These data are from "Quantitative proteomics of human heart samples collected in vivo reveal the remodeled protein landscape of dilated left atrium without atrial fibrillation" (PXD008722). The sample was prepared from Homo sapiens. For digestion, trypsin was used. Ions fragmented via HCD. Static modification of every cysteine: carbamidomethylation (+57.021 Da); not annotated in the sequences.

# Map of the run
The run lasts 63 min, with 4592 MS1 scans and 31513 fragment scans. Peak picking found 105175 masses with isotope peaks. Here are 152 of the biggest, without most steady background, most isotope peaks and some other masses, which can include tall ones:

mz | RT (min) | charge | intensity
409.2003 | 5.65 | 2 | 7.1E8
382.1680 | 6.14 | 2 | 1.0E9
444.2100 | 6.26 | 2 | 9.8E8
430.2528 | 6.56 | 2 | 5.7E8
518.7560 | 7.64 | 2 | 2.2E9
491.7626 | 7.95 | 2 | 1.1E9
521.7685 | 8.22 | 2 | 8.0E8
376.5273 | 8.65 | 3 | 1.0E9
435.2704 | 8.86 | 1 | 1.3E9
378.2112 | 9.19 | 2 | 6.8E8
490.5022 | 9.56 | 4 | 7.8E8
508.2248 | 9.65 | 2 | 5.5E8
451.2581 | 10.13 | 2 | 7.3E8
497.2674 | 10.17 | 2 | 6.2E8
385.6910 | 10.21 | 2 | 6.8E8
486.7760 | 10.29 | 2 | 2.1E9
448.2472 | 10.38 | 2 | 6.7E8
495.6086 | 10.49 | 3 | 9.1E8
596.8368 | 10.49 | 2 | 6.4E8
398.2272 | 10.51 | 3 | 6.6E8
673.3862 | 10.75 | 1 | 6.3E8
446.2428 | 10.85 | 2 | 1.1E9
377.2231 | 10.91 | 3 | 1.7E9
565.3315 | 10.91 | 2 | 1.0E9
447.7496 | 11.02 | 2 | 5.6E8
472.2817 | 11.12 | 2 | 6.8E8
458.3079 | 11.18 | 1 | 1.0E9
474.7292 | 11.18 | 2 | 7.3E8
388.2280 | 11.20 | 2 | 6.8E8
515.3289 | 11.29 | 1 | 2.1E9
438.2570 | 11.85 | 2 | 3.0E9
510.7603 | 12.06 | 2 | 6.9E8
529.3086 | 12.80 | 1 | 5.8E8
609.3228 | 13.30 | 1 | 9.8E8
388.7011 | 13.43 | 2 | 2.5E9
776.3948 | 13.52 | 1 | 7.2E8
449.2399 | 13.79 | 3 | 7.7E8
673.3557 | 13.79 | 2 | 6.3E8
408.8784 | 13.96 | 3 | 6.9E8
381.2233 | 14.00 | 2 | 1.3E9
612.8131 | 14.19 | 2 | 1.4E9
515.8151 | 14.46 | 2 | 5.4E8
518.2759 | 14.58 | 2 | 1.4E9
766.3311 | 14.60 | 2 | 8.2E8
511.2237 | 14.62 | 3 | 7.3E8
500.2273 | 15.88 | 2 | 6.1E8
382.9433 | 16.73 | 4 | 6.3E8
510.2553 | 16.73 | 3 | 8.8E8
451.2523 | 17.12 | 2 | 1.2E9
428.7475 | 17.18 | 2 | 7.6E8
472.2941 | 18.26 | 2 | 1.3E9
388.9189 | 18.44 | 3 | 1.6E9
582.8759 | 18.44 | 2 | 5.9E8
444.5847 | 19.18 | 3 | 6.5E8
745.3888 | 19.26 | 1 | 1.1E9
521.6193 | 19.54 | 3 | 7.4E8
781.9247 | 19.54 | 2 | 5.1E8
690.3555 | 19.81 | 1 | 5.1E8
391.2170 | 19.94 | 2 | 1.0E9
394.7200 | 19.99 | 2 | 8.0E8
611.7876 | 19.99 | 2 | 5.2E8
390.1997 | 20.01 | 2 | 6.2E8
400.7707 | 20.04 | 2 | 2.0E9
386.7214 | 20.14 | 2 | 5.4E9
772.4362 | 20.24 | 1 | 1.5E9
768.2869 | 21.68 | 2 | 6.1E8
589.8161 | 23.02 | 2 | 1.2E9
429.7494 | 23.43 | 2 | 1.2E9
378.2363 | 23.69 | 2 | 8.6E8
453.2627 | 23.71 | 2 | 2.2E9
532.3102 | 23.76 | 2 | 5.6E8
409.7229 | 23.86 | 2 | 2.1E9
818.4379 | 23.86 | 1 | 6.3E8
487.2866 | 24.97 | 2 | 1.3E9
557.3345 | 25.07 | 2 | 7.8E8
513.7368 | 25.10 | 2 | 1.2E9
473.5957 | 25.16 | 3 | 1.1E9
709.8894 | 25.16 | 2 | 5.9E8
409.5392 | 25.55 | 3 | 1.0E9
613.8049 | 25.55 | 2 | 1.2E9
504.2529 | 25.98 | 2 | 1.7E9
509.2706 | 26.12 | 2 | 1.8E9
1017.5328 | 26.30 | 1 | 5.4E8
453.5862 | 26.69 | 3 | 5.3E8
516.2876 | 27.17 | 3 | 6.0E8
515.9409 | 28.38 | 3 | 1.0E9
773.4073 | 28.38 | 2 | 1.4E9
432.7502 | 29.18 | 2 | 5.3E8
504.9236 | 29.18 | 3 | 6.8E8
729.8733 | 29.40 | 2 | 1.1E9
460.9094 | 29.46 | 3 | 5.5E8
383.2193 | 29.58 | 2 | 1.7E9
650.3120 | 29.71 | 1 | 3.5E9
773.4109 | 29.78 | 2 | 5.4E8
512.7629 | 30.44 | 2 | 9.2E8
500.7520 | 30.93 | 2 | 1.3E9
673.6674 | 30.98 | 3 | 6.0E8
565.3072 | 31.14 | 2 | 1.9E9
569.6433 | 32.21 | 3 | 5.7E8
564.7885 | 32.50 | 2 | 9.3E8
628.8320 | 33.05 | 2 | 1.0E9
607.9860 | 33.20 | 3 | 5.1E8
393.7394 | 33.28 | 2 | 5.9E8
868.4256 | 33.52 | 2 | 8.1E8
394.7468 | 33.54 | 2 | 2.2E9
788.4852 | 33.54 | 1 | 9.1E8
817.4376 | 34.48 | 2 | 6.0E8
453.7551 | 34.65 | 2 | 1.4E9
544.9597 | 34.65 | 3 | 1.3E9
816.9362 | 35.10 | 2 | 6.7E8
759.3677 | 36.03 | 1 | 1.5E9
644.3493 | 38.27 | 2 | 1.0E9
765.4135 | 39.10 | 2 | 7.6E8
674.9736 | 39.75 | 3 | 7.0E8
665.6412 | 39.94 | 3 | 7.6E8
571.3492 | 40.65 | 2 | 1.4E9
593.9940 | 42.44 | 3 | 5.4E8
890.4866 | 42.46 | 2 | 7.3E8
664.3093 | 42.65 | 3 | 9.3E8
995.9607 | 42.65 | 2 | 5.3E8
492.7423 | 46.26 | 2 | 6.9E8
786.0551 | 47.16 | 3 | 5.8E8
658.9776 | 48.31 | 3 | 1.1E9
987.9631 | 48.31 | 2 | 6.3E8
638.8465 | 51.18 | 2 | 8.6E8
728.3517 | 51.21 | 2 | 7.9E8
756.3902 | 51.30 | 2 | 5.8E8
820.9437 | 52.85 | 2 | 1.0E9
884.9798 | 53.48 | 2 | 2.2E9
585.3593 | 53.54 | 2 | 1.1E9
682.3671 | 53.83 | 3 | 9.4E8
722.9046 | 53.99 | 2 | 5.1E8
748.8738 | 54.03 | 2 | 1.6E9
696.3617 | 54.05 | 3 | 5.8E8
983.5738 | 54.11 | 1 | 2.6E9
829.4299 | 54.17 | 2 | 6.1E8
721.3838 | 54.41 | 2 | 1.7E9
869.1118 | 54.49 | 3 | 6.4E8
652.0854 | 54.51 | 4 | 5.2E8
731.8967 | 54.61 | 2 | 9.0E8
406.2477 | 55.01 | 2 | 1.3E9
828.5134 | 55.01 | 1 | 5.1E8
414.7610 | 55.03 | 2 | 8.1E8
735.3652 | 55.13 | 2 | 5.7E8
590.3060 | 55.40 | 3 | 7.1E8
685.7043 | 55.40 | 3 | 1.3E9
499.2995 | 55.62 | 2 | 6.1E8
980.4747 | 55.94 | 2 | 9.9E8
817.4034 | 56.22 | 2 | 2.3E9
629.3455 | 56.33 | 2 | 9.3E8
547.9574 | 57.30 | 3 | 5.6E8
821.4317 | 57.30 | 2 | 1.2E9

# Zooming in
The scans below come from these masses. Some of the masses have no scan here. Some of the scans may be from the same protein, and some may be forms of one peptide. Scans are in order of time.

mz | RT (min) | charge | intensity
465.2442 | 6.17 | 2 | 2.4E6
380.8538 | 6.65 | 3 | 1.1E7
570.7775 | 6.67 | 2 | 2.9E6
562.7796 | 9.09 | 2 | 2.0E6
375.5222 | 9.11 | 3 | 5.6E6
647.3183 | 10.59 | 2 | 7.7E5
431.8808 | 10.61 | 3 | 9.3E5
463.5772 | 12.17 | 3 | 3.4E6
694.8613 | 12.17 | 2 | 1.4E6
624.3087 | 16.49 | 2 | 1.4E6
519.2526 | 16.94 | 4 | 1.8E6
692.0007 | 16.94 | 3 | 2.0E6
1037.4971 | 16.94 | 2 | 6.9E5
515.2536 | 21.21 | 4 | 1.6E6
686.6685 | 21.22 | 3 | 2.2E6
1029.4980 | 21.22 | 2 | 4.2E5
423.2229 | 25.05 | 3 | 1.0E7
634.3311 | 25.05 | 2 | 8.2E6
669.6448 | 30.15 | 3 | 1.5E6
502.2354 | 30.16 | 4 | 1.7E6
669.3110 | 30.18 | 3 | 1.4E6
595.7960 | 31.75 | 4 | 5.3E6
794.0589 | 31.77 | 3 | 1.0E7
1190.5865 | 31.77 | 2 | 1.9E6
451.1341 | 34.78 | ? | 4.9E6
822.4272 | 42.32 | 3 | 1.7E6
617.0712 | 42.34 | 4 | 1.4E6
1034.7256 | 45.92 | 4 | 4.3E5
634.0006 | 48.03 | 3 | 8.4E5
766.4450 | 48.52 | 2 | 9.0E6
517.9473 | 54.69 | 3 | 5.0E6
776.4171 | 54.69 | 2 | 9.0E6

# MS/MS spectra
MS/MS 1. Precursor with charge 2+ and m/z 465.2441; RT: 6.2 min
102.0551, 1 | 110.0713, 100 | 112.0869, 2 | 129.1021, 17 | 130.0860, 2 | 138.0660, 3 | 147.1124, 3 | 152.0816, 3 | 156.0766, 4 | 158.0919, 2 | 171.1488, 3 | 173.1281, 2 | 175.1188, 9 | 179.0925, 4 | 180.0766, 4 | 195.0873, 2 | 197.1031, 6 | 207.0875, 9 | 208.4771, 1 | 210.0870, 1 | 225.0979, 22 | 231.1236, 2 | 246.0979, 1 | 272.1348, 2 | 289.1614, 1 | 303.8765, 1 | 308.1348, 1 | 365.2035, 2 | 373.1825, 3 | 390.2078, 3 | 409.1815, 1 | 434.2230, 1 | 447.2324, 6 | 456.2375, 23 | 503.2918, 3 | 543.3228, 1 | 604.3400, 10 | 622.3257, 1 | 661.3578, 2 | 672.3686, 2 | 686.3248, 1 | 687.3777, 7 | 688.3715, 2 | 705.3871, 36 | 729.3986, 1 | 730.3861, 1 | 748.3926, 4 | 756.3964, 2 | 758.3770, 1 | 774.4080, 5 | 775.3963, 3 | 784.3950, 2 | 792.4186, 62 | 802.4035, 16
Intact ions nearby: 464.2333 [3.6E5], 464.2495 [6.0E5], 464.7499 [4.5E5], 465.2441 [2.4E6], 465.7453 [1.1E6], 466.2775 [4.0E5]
Call: HSTTLTNR (firm)
Source protein: DNA-binding protein RFXANK (RFXANK, O14593)
Fragment annotation: Imm-H at 110.07, Imm-R-17 at 112.09, y1-17 at 158.09, y1 at 175.12, a2 at 197.10, b2-18 at 207.09, b2 at 225.10, y2-17 at 272.13, y2 at 289.16, b3-18 at 308.13, y3-17 at 373.18, y3 at 390.21, b4-18 at 409.18, prec-18^2 at 456.24, y4 at 503.29, y5 at 604.34, y6-18 at 687.38, y6 at 705.39, y7-18 at 774.41, y7-17 at 775.40, y7 at 792.42

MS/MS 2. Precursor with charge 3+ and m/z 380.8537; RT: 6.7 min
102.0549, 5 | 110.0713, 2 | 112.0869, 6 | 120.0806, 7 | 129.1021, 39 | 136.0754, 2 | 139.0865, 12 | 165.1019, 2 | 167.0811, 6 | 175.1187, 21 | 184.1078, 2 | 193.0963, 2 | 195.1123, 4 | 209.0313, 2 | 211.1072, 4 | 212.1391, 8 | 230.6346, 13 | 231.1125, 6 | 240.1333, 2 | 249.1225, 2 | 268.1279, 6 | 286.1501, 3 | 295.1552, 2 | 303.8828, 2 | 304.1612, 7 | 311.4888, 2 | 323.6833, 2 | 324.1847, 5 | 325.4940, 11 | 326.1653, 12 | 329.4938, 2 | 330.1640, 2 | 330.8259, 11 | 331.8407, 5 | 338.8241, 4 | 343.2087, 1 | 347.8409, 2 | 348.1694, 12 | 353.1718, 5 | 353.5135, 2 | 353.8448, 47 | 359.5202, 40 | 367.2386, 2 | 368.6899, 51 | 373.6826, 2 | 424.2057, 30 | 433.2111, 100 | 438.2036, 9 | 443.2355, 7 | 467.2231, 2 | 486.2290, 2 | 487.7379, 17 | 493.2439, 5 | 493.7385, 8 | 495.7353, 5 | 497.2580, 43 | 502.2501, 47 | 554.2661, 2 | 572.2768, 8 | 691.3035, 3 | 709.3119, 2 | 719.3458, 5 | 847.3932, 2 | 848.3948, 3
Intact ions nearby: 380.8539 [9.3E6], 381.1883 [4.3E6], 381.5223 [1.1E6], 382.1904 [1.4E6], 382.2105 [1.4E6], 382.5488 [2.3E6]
Call: M(ox)KEFERER (firm)
Source protein: NADH dehydrogenase [ubiquinone] 1 beta subcomplex subunit 7 (NDUFB7, P17568)
Fragment annotation: Imm-E at 102.05, Imm-R-17 at 112.09, Imm-F at 120.08, y1 at 175.12, b2-64 at 212.14, y3^2 at 230.63, y2-18 at 286.15, y4^2 at 295.16, y2 at 304.16, y7^3 at 331.84, prec-64^3 at 359.52, y5^2 at 368.69, y6-18^2 at 424.21, y6^2 at 433.21, y3-17 at 443.24, y7^2 at 497.26, y4-17 at 572.28, y5-17 at 719.35, y6-17 at 848.39

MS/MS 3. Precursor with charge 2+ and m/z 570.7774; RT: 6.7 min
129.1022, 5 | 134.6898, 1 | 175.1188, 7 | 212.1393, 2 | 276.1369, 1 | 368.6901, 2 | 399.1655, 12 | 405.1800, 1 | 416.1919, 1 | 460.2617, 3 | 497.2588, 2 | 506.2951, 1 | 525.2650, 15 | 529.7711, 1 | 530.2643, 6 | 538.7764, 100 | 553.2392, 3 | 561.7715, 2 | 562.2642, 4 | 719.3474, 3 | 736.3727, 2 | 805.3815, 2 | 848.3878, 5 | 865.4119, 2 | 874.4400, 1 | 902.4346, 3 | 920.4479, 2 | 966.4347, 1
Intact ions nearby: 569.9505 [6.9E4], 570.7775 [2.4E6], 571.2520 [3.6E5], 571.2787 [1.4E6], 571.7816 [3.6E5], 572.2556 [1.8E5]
The same neutral mass as scan 2, in a different charge state and at about the same time. The peaks in common include that scan's y1, y5^2 and y7^2.
Call: M(ox)KEFERER (firm)
Source protein: NADH dehydrogenase [ubiquinone] 1 beta subcomplex subunit 7 (NDUFB7, P17568)
Fragment annotation: y1 at 175.12, b2-64 at 212.14, b2 at 276.14, y5^2 at 368.69, b3 at 405.18, y3 at 460.26, y7^2 at 497.26, prec-64^2 at 538.78, prec-18^2 at 561.77, prec-17^2 at 562.26, y5-17 at 719.35, y5 at 736.37, y6-17 at 848.39, y6 at 865.41, b7-64 at 902.43, b7 at 966.43

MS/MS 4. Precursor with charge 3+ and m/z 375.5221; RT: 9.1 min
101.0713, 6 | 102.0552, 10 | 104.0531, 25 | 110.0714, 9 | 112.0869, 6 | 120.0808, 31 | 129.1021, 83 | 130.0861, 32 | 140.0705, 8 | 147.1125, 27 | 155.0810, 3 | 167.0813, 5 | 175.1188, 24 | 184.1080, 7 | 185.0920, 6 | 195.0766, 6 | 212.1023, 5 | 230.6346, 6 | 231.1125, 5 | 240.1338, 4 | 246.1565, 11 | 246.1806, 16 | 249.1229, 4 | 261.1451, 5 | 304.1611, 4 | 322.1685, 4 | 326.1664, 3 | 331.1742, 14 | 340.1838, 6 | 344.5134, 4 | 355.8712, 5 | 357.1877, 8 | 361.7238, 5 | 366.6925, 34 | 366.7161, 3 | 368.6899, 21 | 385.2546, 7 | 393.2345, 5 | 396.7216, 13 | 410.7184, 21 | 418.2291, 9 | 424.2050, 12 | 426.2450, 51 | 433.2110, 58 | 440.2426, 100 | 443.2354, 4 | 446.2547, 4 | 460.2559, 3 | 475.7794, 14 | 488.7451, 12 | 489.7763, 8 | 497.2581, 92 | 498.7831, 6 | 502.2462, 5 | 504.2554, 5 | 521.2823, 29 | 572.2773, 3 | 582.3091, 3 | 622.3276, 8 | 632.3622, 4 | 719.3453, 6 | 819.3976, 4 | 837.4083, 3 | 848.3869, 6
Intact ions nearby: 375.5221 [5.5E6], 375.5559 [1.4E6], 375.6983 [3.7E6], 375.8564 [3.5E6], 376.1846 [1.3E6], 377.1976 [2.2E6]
Against scan 2, the neutral mass is about 15.99 Da lighter. The peaks in common include that scan's y1, y2, y3^2, y5^2, y6^2 and y7^2.
Call: MKEFERER (firm)
Source protein: NADH dehydrogenase [ubiquinone] 1 beta subcomplex subunit 7 (NDUFB7, P17568)
Fragment annotation: Imm-E at 102.06, Imm-M at 104.05, Imm-R-17 at 112.09, Imm-F at 120.08, y1 at 175.12, y3^2 at 230.63, y2 at 304.16, y5^2 at 368.69, y6-18^2 at 424.21, y6^2 at 433.21, y3-17 at 443.24, y7-17^2 at 488.75, y7^2 at 497.26, y4-17 at 572.28, y5-17 at 719.35, y6-17 at 848.39

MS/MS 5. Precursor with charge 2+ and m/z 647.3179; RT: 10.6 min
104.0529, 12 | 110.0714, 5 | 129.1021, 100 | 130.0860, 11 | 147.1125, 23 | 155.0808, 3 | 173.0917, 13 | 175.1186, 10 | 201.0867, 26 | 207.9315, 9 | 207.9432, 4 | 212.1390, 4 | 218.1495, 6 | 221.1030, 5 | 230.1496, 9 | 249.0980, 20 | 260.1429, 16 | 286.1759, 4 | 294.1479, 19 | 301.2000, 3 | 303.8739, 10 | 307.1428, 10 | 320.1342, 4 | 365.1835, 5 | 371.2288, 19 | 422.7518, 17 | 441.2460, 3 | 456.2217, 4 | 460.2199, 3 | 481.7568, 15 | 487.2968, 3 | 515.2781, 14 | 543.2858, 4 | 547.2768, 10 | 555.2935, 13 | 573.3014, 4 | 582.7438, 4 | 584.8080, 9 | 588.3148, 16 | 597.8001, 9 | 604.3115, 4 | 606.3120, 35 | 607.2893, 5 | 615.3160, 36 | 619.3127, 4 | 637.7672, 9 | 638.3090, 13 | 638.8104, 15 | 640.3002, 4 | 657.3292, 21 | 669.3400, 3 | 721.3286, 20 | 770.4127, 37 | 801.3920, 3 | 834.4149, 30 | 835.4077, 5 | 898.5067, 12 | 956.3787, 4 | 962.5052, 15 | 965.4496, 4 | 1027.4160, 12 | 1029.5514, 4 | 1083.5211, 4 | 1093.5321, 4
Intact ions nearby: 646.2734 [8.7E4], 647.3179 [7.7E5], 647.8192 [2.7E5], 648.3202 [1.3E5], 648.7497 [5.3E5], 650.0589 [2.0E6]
Call: EAMKLNNQAM(ox)K (firm)
Source protein: Optineurin (OPTN, Q96CV9)
Fragment annotation: Imm-M at 104.05, y1-18 at 129.10, y1-17 at 130.09, y1 at 147.11, a2 at 173.09, b2 at 201.09, y2-64 at 230.15, y2 at 294.15, y3 at 365.18, b8-18^2 at 456.22, b4 at 460.22, y8^2 at 481.76, y9-64^2 at 515.28, y5-64 at 543.29, y9^2 at 547.28, b5-18 at 555.29, b5 at 573.30, y5 at 607.29, prec-64^2 at 615.32, prec-18^2 at 638.31, prec-17^2 at 638.81, y6-64 at 657.33, b6-18 at 669.34, y6 at 721.33, y7-64 at 770.41, b7 at 801.39, y7 at 834.41, y8-64 at 898.51, y8 at 962.51, y9-64 at 1029.55, b10-64 at 1083.52

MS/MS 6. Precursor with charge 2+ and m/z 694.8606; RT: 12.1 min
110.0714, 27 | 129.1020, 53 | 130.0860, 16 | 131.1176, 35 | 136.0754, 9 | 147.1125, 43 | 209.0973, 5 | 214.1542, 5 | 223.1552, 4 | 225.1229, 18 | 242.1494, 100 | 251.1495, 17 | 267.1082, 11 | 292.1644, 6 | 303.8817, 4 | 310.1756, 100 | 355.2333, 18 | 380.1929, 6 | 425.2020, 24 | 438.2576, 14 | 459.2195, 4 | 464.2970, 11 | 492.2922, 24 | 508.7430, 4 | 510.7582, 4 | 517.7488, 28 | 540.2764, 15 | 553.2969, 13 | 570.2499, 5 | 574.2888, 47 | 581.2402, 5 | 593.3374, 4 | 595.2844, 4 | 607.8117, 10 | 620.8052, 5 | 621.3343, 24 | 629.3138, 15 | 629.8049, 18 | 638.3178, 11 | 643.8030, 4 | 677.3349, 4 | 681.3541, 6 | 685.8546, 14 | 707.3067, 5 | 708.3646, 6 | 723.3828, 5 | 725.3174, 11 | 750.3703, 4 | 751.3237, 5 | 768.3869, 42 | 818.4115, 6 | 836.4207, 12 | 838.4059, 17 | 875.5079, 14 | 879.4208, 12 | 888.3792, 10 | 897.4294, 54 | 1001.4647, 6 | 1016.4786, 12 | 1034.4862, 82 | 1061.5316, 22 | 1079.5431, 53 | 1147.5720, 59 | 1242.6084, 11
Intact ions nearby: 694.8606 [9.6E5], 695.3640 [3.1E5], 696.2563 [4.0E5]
Call: LQLHESQKDYK (firm)
Source protein: Src substrate cortactin (CTTN, Q14247)
Fragment annotation: Imm-H at 110.07, y1-18 at 129.10, y1-17 at 130.09, Imm-Y at 136.08, y1 at 147.11, a2 at 214.15, internal LH-28 at 223.16, b2-17 at 225.12, b2 at 242.15, internal LH at 251.15, internal HE at 267.11, y2-18 at 292.16, y2 at 310.18, b3 at 355.23, internal LHE at 380.19, y3 at 425.20, internal SQKD at 459.22, a4 at 464.30, b4 at 492.29, y8-18^2 at 508.74, y8^2 at 517.75, b9^2 at 540.28, y4 at 553.30, y9^2 at 574.29, a5 at 593.34, b5 at 621.33, y10-18^2 at 629.31, y10-17^2 at 629.80, y10^2 at 638.32, y5 at 681.35, prec-18^2 at 685.85, b6 at 708.36, y6-18 at 750.37, y6 at 768.39, b7-18 at 818.41, b7 at 836.42, y7-18 at 879.42, y7 at 897.43, y8-18 at 1016.48, y8 at 1034.49, b9-18 at 1061.53, b9 at 1079.54, y9 at 1147.57, b10 at 1242.61

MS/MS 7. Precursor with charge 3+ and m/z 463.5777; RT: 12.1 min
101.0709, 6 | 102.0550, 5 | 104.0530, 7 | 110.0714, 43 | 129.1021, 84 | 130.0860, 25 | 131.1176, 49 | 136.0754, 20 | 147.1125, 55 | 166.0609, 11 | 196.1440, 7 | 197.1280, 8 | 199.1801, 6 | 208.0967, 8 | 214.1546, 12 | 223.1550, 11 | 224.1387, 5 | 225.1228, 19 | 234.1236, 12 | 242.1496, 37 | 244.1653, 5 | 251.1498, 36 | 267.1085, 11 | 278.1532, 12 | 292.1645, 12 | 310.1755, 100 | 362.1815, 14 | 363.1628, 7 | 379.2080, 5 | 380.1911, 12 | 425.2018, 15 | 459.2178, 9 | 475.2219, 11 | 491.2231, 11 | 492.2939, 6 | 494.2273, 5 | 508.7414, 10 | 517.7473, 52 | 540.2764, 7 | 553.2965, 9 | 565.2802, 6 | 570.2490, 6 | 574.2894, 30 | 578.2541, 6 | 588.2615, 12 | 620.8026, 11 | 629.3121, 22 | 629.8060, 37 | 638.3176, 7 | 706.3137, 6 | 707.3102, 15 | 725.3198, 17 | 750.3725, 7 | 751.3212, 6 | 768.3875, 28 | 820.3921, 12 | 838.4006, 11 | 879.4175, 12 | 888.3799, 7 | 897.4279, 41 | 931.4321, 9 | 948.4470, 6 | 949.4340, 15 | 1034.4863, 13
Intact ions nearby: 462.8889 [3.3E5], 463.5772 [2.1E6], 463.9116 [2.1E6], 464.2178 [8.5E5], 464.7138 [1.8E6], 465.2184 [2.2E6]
Same neutral mass as scan 6, at another charge and at about the same time. Recurring here: scan 6's y3, y4, y6, y7, y8, y8^2, y9^2 and y10^2.
Call: LQLHESQKDYK (firm)
Source protein: Src substrate cortactin (CTTN, Q14247)
Fragment annotation: Imm-Q at 101.07, Imm-E at 102.06, Imm-H at 110.07, y1-18 at 129.10, y1-17 at 130.09, Imm-Y at 136.08, y1 at 147.11, a2 at 214.15, internal LH-28 at 223.16, b2-18 at 224.14, b2-17 at 225.12, b2 at 242.15, internal LH at 251.15, internal HE at 267.11, y2-18 at 292.16, y2 at 310.18, internal LHE-18 at 362.18, internal QLH at 379.21, internal LHE at 380.19, y3 at 425.20, internal SQKD at 459.22, b4 at 492.29, y8-18^2 at 508.74, y8^2 at 517.75, b9^2 at 540.28, y4 at 553.30, y9-18^2 at 565.28, y9^2 at 574.29, y10-18^2 at 629.31, y10-17^2 at 629.81, y10^2 at 638.32, y6-18 at 750.37, y6 at 768.39, y7-18 at 879.42, y7 at 897.43, y8 at 1034.49

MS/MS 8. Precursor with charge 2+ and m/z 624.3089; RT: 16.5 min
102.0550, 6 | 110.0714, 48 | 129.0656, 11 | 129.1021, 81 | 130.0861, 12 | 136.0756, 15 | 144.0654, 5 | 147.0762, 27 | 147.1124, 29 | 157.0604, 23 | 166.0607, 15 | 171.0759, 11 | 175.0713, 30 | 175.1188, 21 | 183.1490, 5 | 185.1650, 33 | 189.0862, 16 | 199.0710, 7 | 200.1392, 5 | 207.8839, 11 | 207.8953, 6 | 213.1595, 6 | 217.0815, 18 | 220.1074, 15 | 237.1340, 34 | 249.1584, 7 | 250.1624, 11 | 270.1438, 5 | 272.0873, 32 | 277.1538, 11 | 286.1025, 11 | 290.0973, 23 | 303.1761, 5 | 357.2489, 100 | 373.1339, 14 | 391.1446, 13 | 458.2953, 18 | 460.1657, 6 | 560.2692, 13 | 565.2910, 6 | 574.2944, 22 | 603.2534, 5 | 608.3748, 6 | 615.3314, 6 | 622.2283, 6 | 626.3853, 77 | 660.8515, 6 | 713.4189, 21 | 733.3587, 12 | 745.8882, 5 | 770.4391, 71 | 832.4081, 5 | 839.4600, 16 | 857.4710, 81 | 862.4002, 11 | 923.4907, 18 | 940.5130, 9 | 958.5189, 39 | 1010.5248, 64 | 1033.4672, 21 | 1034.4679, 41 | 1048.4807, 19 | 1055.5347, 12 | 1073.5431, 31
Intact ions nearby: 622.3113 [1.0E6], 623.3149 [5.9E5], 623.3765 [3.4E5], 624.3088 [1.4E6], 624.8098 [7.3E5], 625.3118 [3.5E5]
Call: SSDTSGSPATPLK (firm)
Source protein: Amyloid beta A4 precursor protein-binding family B member 1-interacting protein (APBB1IP, Q7Z5R6)
Fragment annotation: y1-18 at 129.10, y1-17 at 130.09, a2 at 147.08, y1 at 147.11, b2-18 at 157.06, internal TS-18 at 171.08, b2 at 175.07, internal TS at 189.09, internal DT-18 at 199.07, internal DT at 217.08, internal PAT at 270.14, b3-18 at 272.09, b3 at 290.10, y3 at 357.25, b4-18 at 373.13, b4 at 391.14, y4 at 458.30, b5-18 at 460.17, y6-18 at 608.37, b7 at 622.23, y6 at 626.39, y7 at 713.42, y8 at 770.44, y9-18 at 839.46, y9 at 857.47, y10-18 at 940.51, y10 at 958.52, y11-18 at 1055.53, y11 at 1073.54

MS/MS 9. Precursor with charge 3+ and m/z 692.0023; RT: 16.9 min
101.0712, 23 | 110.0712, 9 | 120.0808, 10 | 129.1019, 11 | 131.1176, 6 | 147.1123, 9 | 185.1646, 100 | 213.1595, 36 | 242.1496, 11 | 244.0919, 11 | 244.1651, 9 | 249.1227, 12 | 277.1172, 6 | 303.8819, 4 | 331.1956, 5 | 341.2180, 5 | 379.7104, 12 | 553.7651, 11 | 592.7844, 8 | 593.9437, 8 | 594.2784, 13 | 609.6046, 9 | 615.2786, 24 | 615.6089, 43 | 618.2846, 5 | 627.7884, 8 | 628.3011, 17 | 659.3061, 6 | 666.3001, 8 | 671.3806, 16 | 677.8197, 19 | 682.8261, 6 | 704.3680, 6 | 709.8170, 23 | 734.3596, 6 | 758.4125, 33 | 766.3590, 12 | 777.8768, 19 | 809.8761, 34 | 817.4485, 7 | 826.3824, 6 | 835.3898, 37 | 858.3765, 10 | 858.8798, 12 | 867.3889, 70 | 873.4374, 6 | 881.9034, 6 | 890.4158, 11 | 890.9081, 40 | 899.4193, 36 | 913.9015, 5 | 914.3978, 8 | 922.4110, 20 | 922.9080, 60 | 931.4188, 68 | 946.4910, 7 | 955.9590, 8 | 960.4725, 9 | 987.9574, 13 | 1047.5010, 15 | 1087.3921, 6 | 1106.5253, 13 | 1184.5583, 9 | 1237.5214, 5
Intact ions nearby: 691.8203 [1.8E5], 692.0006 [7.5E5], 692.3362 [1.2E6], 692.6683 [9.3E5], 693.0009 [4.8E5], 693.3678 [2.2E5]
Call: VLQDSLSM(ox)HSSDSPSRSPK (firm)
Source protein: Muscular LMNA-interacting protein (MLIP, Q5VWP3)
Fragment annotation: Imm-Q at 101.07, Imm-H at 110.07, y1-18 at 129.10, y1 at 147.11, a2 at 185.16, b2 at 213.16, internal LQ at 242.15, internal QD at 244.09, y2 at 244.17, y3 at 331.20, b3 at 341.22, y7^2 at 379.71, y11^2 at 592.78, y12^2 at 666.30, y6 at 671.38, y13-64^2 at 677.82, y13^2 at 709.82, y14-64^2 at 734.36, y7 at 758.41, y14^2 at 766.36, y15-64^2 at 777.88, y15^2 at 809.88, y16-64^2 at 835.39, y16-18^2 at 858.38, y16-17^2 at 858.88, y16^2 at 867.39, y8 at 873.44, b8 at 890.42, y17-64^2 at 899.42, y17-18^2 at 922.41, y17-17^2 at 922.91, y17^2 at 931.42, y18-64^2 at 955.96, y9 at 960.47, y18^2 at 987.96, y10 at 1047.50, y11 at 1184.56

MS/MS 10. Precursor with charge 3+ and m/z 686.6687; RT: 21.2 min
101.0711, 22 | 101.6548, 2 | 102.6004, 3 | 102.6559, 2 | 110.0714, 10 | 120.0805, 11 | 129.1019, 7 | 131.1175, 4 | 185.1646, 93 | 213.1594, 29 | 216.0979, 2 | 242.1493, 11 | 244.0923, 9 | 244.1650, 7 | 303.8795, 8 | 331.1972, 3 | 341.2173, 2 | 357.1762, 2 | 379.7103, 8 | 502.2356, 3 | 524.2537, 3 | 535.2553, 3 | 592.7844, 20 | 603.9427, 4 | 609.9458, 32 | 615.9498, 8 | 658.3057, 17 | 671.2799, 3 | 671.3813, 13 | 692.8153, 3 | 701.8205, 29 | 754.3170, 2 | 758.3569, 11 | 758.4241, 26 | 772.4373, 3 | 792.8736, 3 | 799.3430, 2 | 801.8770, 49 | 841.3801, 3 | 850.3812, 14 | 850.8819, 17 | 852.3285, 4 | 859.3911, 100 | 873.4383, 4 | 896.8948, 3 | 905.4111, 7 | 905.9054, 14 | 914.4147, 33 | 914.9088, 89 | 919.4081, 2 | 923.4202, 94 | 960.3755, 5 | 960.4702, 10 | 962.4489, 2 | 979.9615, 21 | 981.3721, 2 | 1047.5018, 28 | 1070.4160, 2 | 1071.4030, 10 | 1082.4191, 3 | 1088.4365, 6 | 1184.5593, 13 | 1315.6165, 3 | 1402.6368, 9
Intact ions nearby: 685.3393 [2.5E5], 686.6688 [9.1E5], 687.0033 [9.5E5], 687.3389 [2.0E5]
Against scan 9, the neutral mass is about 16.00 Da lighter. Shared peaks include scan 9's y3, y6, y7^2, y8, y9, y10, y11 and y11^2. Moved by the same mass, divided by the ion's charge: that scan's y12^2 to 658.31, y13^2 to 701.82, y14^2 to 758.36, y15^2 to 801.88, y16^2 to 859.39.
Call: VLQDSLSMHSSDSPSRSPK (firm)
Source protein: Muscular LMNA-interacting protein (MLIP, Q5VWP3)
Fragment annotation: Imm-Q at 101.07, Imm-H at 110.07, y1-18 at 129.10, a2 at 185.16, b2 at 213.16, internal QD-28 at 216.10, internal LQ at 242.15, internal QD at 244.09, y2 at 244.17, y3 at 331.20, b3 at 341.22, internal LQD at 357.18, y7^2 at 379.71, y10^2 at 524.25, y11^2 at 592.78, y17^3 at 615.95, y12^2 at 658.31, y6 at 671.38, y13-18^2 at 692.82, y13^2 at 701.82, y14^2 at 758.36, y15-18^2 at 792.87, y15^2 at 801.88, y16-18^2 at 850.38, y16-17^2 at 850.88, y16^2 at 859.39, y8 at 873.44, y17-18^2 at 914.41, y17-17^2 at 914.91, y17^2 at 923.42, y9 at 960.47, y18^2 at 979.96, y10 at 1047.50, y11 at 1184.56, y13 at 1402.64

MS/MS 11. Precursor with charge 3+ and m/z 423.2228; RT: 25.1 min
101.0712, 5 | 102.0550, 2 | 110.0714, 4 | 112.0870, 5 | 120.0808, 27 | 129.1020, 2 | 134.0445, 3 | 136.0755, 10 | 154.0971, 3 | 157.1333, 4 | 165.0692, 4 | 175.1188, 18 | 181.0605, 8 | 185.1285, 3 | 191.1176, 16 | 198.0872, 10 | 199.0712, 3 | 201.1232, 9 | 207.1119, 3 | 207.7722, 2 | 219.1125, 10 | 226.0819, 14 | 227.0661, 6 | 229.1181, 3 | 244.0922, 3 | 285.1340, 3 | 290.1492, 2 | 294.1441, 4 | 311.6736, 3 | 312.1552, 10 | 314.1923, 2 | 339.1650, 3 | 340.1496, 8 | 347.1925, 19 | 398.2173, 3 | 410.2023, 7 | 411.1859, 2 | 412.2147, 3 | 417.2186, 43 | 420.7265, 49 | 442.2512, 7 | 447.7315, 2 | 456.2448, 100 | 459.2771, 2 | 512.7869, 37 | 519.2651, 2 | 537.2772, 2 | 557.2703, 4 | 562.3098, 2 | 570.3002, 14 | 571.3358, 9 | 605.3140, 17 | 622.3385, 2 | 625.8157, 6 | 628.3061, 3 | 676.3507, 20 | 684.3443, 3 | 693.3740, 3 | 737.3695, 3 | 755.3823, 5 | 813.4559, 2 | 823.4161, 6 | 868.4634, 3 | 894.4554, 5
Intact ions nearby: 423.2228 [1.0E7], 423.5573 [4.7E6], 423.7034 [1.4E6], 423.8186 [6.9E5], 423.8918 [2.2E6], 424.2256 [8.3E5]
Call: QDIAFAYQRR (firm)
Source protein: Annexin A2 (ANXA2, P07355)
Fragment annotation: a1 at 101.07, Imm-R-17 at 112.09, Imm-F at 120.08, Imm-Y at 136.08, internal IA-28 at 157.13, y1 at 175.12, internal IA at 185.13, internal AF-28 at 191.12, internal DI-28 at 201.12, internal AF at 219.11, b2-18 at 226.08, b2-17 at 227.07, internal DI at 229.12, b2 at 244.09, internal AFA at 290.15, y4^2 at 311.67, y2-17 at 314.19, b3-18 at 339.17, b3-17 at 340.15, y5^2 at 347.19, b4-18 at 410.20, b4-17 at 411.19, y6-17^2 at 412.21, prec-18^3 at 417.22, y6^2 at 420.73, y3-17 at 442.25, y7-17^2 at 447.73, y7^2 at 456.24, y3 at 459.28, y8^2 at 512.79, internal AYQR at 519.27, b5-18 at 557.27, y9^2 at 570.30, y4-17 at 605.31, y4 at 622.34, b6-18 at 628.31, y5-17 at 676.35, y5 at 693.37, y6-17 at 823.42, y7-17 at 894.46

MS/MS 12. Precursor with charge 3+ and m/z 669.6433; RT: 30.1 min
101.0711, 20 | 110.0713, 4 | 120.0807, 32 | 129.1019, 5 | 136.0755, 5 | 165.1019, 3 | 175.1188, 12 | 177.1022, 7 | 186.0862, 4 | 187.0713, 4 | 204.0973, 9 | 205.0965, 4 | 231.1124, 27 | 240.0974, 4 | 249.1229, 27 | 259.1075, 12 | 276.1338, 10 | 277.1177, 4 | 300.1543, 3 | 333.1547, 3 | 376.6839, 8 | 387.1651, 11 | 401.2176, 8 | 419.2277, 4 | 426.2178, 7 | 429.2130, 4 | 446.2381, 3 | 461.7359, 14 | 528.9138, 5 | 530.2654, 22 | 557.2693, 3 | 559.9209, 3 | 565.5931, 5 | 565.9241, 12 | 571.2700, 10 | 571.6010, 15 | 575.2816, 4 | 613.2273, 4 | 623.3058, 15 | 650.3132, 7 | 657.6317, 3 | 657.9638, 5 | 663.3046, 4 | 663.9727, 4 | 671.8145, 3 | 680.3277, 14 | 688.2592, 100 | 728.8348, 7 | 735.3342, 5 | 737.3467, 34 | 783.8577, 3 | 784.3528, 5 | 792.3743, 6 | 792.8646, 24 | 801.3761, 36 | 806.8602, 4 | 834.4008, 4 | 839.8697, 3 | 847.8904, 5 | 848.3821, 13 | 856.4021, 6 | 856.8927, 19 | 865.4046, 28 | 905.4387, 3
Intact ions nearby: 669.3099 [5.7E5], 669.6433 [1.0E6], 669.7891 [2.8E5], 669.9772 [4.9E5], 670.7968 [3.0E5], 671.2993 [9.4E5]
Call: EFQQNNWHAVGCGFRR at M+1 (firm)
Source protein: Methionine adenosyltransferase 2 subunit beta (MAT2B, Q9NZL9)
Fragment annotation: Imm-Q at 101.07, Imm-H at 110.07, Imm-F at 120.08, y1 at 175.12, internal GF-28 at 177.10, internal GF at 205.10, a2 at 249.12, b2-18 at 259.11, internal FQ at 276.13, b2 at 277.12, y6^2 at 376.68, b3-18 at 387.17, y7^2 at 426.22, y8^2 at 461.74, y9^2 at 530.27, y10^2 at 623.31, prec-18^3 at 663.30, y11-17^2 at 671.81, y11^2 at 680.33, y12-17^2 at 728.83, y6-17 at 735.33, y12^2 at 737.35, y13-17^2 at 792.86, y13^2 at 801.38, y7-17 at 834.40, y14-17^2 at 856.89, y14^2 at 865.40, y8-17 at 905.44

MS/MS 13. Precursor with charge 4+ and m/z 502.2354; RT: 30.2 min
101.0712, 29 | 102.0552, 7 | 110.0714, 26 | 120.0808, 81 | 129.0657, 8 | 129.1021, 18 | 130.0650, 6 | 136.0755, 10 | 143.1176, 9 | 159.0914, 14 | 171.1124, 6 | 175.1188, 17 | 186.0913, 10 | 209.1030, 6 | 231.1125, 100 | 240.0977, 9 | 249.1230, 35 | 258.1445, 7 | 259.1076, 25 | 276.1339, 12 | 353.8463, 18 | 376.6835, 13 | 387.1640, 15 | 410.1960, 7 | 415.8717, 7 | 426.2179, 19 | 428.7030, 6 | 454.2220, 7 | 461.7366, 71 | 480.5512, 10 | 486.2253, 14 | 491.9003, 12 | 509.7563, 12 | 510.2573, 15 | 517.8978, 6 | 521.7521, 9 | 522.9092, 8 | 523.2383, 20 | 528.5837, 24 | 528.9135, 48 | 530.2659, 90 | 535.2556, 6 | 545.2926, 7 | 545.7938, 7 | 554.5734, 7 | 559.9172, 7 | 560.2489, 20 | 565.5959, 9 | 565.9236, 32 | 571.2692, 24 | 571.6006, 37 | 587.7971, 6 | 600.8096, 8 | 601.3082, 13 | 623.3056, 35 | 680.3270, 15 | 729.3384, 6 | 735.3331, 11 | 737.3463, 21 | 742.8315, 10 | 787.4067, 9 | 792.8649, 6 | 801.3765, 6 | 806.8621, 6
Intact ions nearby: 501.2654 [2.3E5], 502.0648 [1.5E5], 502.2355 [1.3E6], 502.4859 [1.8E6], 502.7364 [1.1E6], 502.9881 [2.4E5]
Call: EFQQNNWHAVGCGFRR (firm)
Source protein: Methionine adenosyltransferase 2 subunit beta (MAT2B, Q9NZL9)
Fragment annotation: Imm-Q at 101.07, a1 at 102.06, Imm-H at 110.07, Imm-F at 120.08, internal AV-28 at 143.12, Imm-W at 159.09, internal AV at 171.11, y1 at 175.12, internal HA at 209.10, a2 at 249.12, b2-18 at 259.11, internal FQ at 276.13, y9^3 at 353.85, y6^2 at 376.68, b3-18 at 387.16, y10^3 at 415.87, y7^2 at 426.22, y8^2 at 461.74, y12^3 at 491.90, y9-17^2 at 521.75, y9^2 at 530.27, y10^2 at 623.31, y11^2 at 680.33, y6-17 at 735.33, y12^2 at 737.35, y13-17^2 at 792.86, y13^2 at 801.38

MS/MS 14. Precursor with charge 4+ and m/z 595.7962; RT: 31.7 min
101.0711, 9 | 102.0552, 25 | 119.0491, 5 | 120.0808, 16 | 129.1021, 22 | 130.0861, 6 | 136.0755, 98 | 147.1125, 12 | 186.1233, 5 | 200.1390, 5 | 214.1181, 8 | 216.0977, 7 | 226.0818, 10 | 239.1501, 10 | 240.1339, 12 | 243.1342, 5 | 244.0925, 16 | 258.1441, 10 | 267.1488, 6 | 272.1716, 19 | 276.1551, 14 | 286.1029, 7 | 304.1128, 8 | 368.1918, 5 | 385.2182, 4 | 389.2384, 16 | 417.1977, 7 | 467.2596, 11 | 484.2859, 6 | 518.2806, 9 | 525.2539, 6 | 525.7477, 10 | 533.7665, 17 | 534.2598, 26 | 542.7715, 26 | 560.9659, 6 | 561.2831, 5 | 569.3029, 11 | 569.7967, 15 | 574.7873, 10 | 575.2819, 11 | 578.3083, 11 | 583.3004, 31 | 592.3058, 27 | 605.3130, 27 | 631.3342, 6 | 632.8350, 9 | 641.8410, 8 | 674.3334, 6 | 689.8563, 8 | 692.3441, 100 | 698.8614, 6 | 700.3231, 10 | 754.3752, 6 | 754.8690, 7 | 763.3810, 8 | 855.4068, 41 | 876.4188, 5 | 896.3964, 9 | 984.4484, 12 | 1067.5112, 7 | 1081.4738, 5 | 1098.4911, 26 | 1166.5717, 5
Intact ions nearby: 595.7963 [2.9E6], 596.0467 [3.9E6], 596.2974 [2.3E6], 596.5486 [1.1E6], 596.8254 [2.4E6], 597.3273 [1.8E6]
Call: QKQVKDNENVVNEYSSELEK (firm)
Source protein: Fibrinogen beta chain (FGB, P02675)
Fragment annotation: a1 at 101.07, Imm-E at 102.06, b2-18^2 at 120.08, y1-18 at 129.10, y1-17 at 130.09, Imm-Y at 136.08, y1 at 147.11, internal NV-28 at 186.12, internal NV at 214.12, internal NE-28 at 216.10, internal NE-18 at 226.08, b2-18 at 239.15, b2-17 at 240.13, internal EL at 243.13, internal NE at 244.09, y2-18 at 258.14, y2 at 276.16, internal SSE-18 at 286.10, internal SSE at 304.11, b3-17 at 368.19, b3 at 385.22, y3 at 389.24, internal SSEL at 417.20, b4-17 at 467.26, b4 at 484.29, y4 at 518.28, b9-18^2 at 533.77, b9-17^2 at 534.26, b9^2 at 542.77, b10-18^2 at 583.30, b10^2 at 592.31, y5 at 605.31, b11-18^2 at 632.84, b11^2 at 641.84, y6-18 at 674.33, b12-18^2 at 689.86, y6 at 692.34, b12^2 at 698.86, b13-18^2 at 754.38, b13-17^2 at 754.87, b13^2 at 763.38, y7 at 855.41, y8 at 984.45, b9-17 at 1067.51, y9-17 at 1081.47, y9 at 1098.49, b10-17 at 1166.57

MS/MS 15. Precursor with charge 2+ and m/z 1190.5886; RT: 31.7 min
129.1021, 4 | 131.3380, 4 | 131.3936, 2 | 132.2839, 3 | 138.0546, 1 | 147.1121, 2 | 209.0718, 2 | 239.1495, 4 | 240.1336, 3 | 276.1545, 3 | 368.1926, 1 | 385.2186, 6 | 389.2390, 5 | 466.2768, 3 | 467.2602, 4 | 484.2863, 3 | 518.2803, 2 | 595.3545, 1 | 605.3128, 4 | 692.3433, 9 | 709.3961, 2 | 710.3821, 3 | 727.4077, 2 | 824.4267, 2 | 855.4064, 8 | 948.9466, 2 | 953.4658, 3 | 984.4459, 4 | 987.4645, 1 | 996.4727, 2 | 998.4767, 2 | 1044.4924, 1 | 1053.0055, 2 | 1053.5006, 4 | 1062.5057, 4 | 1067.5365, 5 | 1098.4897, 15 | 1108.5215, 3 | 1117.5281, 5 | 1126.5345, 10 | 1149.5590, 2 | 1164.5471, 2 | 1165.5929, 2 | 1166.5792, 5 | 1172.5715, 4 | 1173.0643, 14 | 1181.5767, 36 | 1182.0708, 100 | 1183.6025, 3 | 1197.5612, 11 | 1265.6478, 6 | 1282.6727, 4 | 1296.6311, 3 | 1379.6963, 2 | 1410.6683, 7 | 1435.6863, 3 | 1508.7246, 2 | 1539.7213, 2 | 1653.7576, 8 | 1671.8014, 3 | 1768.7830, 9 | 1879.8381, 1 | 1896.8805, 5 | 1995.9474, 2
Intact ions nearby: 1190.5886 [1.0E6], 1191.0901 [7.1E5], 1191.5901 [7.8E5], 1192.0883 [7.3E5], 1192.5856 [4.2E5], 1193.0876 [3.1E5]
Same neutral mass as scan 14, in a different charge state and at about the same time. Recurring here: that scan's y2, y3, y4, y5, y6, y7, y8 and y9.
Call: QKQVKDNENVVNEYSSELEK (firm)
Source protein: Fibrinogen beta chain (FGB, P02675)
Fragment annotation: y1-18 at 129.10, y1 at 147.11, b2-18 at 239.15, b2-17 at 240.13, y2 at 276.15, b3-17 at 368.19, b3 at 385.22, y3 at 389.24, b4-18 at 466.28, b4-17 at 467.26, b4 at 484.29, y4 at 518.28, b5-17 at 595.35, y5 at 605.31, y6 at 692.34, b6-18 at 709.40, b6-17 at 710.38, b6 at 727.41, b7-17 at 824.43, y7 at 855.41, y16^2 at 948.95, b8-17 at 953.47, y8 at 984.45, b17-18^2 at 987.46, b17^2 at 996.47, y17^2 at 998.48, b18-17^2 at 1044.49, b18^2 at 1053.01, y18-18^2 at 1053.50, y18^2 at 1062.51, y9 at 1098.49, b19-18^2 at 1108.52, b19^2 at 1117.53, b10-18 at 1165.59, b10-17 at 1166.58, prec-18^2 at 1181.58, prec-17^2 at 1182.07, b10 at 1183.60, y10 at 1197.56, b11-17 at 1265.65, b11 at 1282.67, y11 at 1296.63, b12-17 at 1379.70, y12 at 1410.67, b13-17 at 1508.72, y13 at 1539.72, y14 at 1653.76, b14-17 at 1671.80, y15 at 1768.78, y16-17 at 1879.84, y16 at 1896.88, y17 at 1995.95

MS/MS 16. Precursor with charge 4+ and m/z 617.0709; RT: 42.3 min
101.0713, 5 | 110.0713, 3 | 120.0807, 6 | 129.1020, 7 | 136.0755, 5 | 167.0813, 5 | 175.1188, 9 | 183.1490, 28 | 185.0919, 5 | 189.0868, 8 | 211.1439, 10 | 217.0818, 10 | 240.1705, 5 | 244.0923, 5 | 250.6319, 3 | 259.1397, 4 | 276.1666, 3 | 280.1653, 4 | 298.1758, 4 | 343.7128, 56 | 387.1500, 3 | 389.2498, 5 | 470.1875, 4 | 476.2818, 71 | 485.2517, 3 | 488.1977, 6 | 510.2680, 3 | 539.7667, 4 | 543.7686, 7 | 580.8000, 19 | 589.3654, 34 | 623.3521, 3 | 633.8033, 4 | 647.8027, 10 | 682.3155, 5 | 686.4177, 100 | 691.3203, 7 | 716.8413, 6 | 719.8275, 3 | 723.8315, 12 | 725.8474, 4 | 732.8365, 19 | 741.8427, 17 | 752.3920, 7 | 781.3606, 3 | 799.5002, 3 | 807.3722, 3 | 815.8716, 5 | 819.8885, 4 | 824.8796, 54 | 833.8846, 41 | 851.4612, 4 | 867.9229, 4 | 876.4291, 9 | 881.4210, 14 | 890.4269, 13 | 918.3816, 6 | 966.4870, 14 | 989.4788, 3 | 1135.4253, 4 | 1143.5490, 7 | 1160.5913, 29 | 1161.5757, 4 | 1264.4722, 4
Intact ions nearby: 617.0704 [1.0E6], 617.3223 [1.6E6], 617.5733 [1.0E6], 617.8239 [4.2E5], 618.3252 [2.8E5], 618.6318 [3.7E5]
Call: SESTTPN(deam)HRSPVSTPSLPISLTR (good)
Source protein: Muscular LMNA-interacting protein (MLIP, Q5VWP3)
Fragment annotation: Imm-H at 110.07, internal SP-18 at 167.08, y1 at 175.12, internal LP-28 at 183.15, internal SP at 185.09, a2 at 189.09, internal LP at 211.14, b2 at 217.08, y2-17 at 259.14, y2 at 276.17, internal PSL-18 at 280.17, internal PSL at 298.18, y6^2 at 343.71, b4-18 at 387.15, y3 at 389.25, y4 at 476.28, b5-18 at 488.20, y5 at 589.37, b12^2 at 647.80, b13-18^2 at 682.32, y6 at 686.42, b13^2 at 691.32, b14-18^2 at 732.84, b14^2 at 741.84, b15-18^2 at 781.36, y7 at 799.50, b16-18^2 at 824.88, b16^2 at 833.88, b17-18^2 at 881.42, b17^2 at 890.43

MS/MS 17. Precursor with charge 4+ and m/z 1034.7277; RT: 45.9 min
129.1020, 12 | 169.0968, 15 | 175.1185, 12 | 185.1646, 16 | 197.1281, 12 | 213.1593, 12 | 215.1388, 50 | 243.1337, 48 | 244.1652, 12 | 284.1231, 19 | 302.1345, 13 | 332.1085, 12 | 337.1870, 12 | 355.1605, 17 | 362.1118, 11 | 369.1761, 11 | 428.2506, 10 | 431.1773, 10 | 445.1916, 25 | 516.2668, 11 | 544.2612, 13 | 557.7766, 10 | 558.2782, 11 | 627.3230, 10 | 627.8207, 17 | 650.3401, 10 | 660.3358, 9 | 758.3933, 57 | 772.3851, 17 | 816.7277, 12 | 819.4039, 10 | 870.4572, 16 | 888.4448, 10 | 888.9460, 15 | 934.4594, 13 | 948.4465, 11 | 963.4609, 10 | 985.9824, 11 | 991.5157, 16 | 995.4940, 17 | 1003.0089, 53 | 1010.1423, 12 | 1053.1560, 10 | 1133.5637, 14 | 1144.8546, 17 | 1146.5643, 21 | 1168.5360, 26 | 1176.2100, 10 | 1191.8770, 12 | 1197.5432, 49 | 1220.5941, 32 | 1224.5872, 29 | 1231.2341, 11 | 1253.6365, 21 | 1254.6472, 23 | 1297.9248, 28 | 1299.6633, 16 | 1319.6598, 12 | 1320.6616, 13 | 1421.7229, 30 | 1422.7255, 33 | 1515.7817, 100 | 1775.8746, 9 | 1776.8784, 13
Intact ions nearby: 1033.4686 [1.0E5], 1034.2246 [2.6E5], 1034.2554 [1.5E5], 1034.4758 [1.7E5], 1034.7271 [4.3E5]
Call: LESDVSAQM(ox)EYCRTPCTVSCNIPVVSGKECEEIIR at M+3 (good) or LESDVSAQMEYCRTP(ox)CTVSCNIPVVSGKECEEIIR at M+3 (speculative)
The fragments leave the site open.
Source protein: Fibrinogen beta chain (FGB, P02675)
Fragment annotation for the first candidate: y1 at 175.12, a2 at 215.14, b2 at 243.13, internal SDV-18 at 284.12, internal SDV at 302.13, internal ESD at 332.11, internal SCN at 362.11, internal ESDV at 431.18, b4 at 445.19, a5 at 516.27, b5 at 544.26, y9-18^2 at 558.28, y11^2 at 660.34, y13^2 at 758.39, y6 at 819.40, y7 at 948.45, y17^2 at 995.49, y9 at 1133.56, y10 at 1220.59, y11 at 1319.66, y11 isotope at 1320.66, y13 at 1515.78

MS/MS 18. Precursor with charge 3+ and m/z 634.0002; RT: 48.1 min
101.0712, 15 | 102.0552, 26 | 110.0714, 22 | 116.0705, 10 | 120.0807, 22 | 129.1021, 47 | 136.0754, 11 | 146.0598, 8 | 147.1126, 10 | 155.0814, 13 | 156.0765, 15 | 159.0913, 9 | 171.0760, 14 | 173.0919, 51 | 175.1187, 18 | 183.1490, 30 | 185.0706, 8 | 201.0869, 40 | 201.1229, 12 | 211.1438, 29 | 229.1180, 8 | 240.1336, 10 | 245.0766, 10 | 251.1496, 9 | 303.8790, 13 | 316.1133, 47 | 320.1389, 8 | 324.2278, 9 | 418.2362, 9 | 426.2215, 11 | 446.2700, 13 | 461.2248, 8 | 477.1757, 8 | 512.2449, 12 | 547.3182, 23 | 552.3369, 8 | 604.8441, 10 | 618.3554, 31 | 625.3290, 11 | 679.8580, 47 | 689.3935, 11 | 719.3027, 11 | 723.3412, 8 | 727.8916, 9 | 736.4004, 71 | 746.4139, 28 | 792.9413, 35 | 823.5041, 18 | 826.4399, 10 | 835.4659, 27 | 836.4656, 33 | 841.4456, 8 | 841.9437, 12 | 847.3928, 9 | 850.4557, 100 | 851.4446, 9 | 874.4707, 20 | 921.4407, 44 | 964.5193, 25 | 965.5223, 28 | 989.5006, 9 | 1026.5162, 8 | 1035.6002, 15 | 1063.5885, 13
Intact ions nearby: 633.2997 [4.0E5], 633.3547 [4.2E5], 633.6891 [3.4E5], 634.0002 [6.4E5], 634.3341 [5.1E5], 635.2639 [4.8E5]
Call: AEDLLNRVDQGAATALSR (firm)
Source protein: Golgin subfamily A member 5 (GOLGA5, Q8TBA6)
Fragment annotation: Imm-Q at 101.07, Imm-E at 102.06, a2 at 173.09, y1 at 175.12, b2 at 201.09, internal LS at 201.12, internal DL at 229.12, internal ED at 245.08, b3 at 316.11, y4 at 446.27, y5 at 547.32, y6 at 618.36, y13^2 at 679.86, y7 at 689.39, y14-17^2 at 727.89, y14^2 at 736.40, y8 at 746.41, y15^2 at 792.94, y16-18^2 at 841.45, y16-17^2 at 841.94, y16^2 at 850.46, y9 at 874.47, y10 at 989.50, b9 at 1026.52

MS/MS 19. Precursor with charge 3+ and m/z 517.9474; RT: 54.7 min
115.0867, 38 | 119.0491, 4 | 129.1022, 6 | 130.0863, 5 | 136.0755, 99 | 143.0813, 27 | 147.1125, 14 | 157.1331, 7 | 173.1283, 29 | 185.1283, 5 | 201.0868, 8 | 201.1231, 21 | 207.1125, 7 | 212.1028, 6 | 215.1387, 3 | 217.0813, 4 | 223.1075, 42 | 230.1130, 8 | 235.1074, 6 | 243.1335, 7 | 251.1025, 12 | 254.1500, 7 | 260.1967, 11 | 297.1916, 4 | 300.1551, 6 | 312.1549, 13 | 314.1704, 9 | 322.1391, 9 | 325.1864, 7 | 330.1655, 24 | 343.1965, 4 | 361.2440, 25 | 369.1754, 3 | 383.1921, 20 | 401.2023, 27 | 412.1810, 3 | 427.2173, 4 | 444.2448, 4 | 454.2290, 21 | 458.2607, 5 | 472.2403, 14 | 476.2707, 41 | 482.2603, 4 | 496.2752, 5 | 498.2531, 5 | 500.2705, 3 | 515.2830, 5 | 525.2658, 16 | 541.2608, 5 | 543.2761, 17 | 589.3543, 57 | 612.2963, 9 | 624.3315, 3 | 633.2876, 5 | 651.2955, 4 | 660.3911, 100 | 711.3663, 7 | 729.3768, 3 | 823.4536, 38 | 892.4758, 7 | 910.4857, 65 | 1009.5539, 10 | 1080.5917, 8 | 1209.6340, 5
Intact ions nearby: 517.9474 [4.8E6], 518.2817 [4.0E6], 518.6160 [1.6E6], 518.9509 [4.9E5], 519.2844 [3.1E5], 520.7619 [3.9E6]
Call: AASLEAVSYAIDTLK (firm)
Source protein: Molybdopterin synthase catalytic subunit (MOCS2, O96007)
Fragment annotation: a2 at 115.09, y1-18 at 129.10, y1-17 at 130.09, Imm-Y at 136.08, b2 at 143.08, y1 at 147.11, internal AI-28 at 157.13, internal SL-28 at 173.13, internal AI at 185.13, internal EA at 201.09, internal SL at 201.12, internal YA-28 at 207.11, b3-18 at 212.10, internal TL at 215.14, internal DT at 217.08, internal SY-28 at 223.11, b3 at 230.11, internal YA at 235.11, internal LE at 243.13, internal SY at 251.10, y2 at 260.20, internal EAV at 300.16, internal SLE-18 at 312.15, internal LEA at 314.17, internal SYA at 322.14, b4-18 at 325.19, internal SLE at 330.17, b4 at 343.20, y3 at 361.24, internal ASLE at 401.20, a5 at 444.24, b5-18 at 454.23, y4-18 at 458.26, b5 at 472.24, y4 at 476.27, y9-18^2 at 496.28, a6 at 515.28, b6-18 at 525.27, b6 at 543.28, y5 at 589.35, b7-18 at 624.33, y6 at 660.39, b8-18 at 711.37, b8 at 729.38, y7 at 823.45, y8-18 at 892.48, y8 at 910.49, y9 at 1009.55, y10 at 1080.59, y11 at 1209.63

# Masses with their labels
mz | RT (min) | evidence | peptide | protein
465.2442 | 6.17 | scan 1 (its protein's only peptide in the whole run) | HSTTLTNR | RFXANK (rests on one peptide)
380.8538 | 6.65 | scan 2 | M(ox)KEFERER | NDUFB7
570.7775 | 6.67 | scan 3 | M(ox)KEFERER | NDUFB7
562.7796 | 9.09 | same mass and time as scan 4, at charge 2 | MKEFERER | NDUFB7
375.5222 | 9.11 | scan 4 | MKEFERER | NDUFB7
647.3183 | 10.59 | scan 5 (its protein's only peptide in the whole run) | EAMKLNNQAM(ox)K | OPTN (rests on one peptide)
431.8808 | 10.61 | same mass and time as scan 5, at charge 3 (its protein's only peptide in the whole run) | EAMKLNNQAM(ox)K | OPTN (rests on one peptide)
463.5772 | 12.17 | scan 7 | LQLHESQKDYK | CTTN
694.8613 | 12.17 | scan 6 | LQLHESQKDYK | CTTN
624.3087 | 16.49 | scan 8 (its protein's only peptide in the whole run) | SSDTSGSPATPLK | APBB1IP (rests on one peptide)
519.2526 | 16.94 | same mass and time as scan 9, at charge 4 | VLQDSLSM(ox)HSSDSPSRSPK | MLIP
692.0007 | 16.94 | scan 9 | VLQDSLSM(ox)HSSDSPSRSPK | MLIP
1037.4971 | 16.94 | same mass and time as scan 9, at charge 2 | VLQDSLSM(ox)HSSDSPSRSPK | MLIP
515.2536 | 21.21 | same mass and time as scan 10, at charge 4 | VLQDSLSMHSSDSPSRSPK | MLIP
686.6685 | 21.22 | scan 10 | VLQDSLSMHSSDSPSRSPK | MLIP
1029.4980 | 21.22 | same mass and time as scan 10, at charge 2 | VLQDSLSMHSSDSPSRSPK | MLIP
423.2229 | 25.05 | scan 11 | QDIAFAYQRR | ANXA2
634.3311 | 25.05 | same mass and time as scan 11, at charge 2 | QDIAFAYQRR | ANXA2
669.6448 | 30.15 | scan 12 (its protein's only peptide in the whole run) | EFQQNNWHAVGCGFRR at M+1 | MAT2B (rests on one peptide)
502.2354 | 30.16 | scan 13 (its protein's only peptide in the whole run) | EFQQNNWHAVGCGFRR | MAT2B (rests on one peptide)
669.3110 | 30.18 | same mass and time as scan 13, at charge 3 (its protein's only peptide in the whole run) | EFQQNNWHAVGCGFRR | MAT2B (rests on one peptide)
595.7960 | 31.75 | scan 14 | QKQVKDNENVVNEYSSELEK | FGB
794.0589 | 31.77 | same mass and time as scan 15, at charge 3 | QKQVKDNENVVNEYSSELEK | FGB
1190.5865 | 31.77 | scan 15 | QKQVKDNENVVNEYSSELEK | FGB
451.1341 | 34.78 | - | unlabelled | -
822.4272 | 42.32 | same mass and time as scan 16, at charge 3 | SESTTPN(deam)HRSPVSTPSLPISLTR | MLIP
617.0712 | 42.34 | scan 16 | SESTTPN(deam)HRSPVSTPSLPISLTR | MLIP
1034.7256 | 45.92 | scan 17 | LESDVSAQM(ox)EYCRTPCTVSCNIPVVSGKECEEIIR at M+3 (site uncertain) | FGB
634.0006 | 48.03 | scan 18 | AEDLLNRVDQGAATALSR | GOLGA5
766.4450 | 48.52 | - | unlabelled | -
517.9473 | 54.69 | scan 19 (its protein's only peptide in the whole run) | AASLEAVSYAIDTLK | MOCS2 (rests on one peptide)
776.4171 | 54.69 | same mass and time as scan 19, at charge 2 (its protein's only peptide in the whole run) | AASLEAVSYAIDTLK | MOCS2 (rests on one peptide)

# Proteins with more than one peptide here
- Scans 9, 10 and 16: 2 peptides of Muscular LMNA-interacting protein (MLIP, Q5VWP3). These scans cover residues 695-717 and 806-824 of its 993 residues.
- Scans 14, 15 and 17: 2 peptides of Fibrinogen beta chain (FGB, P02675). These scans cover residues 159-178 and 212-246 of its 491 residues.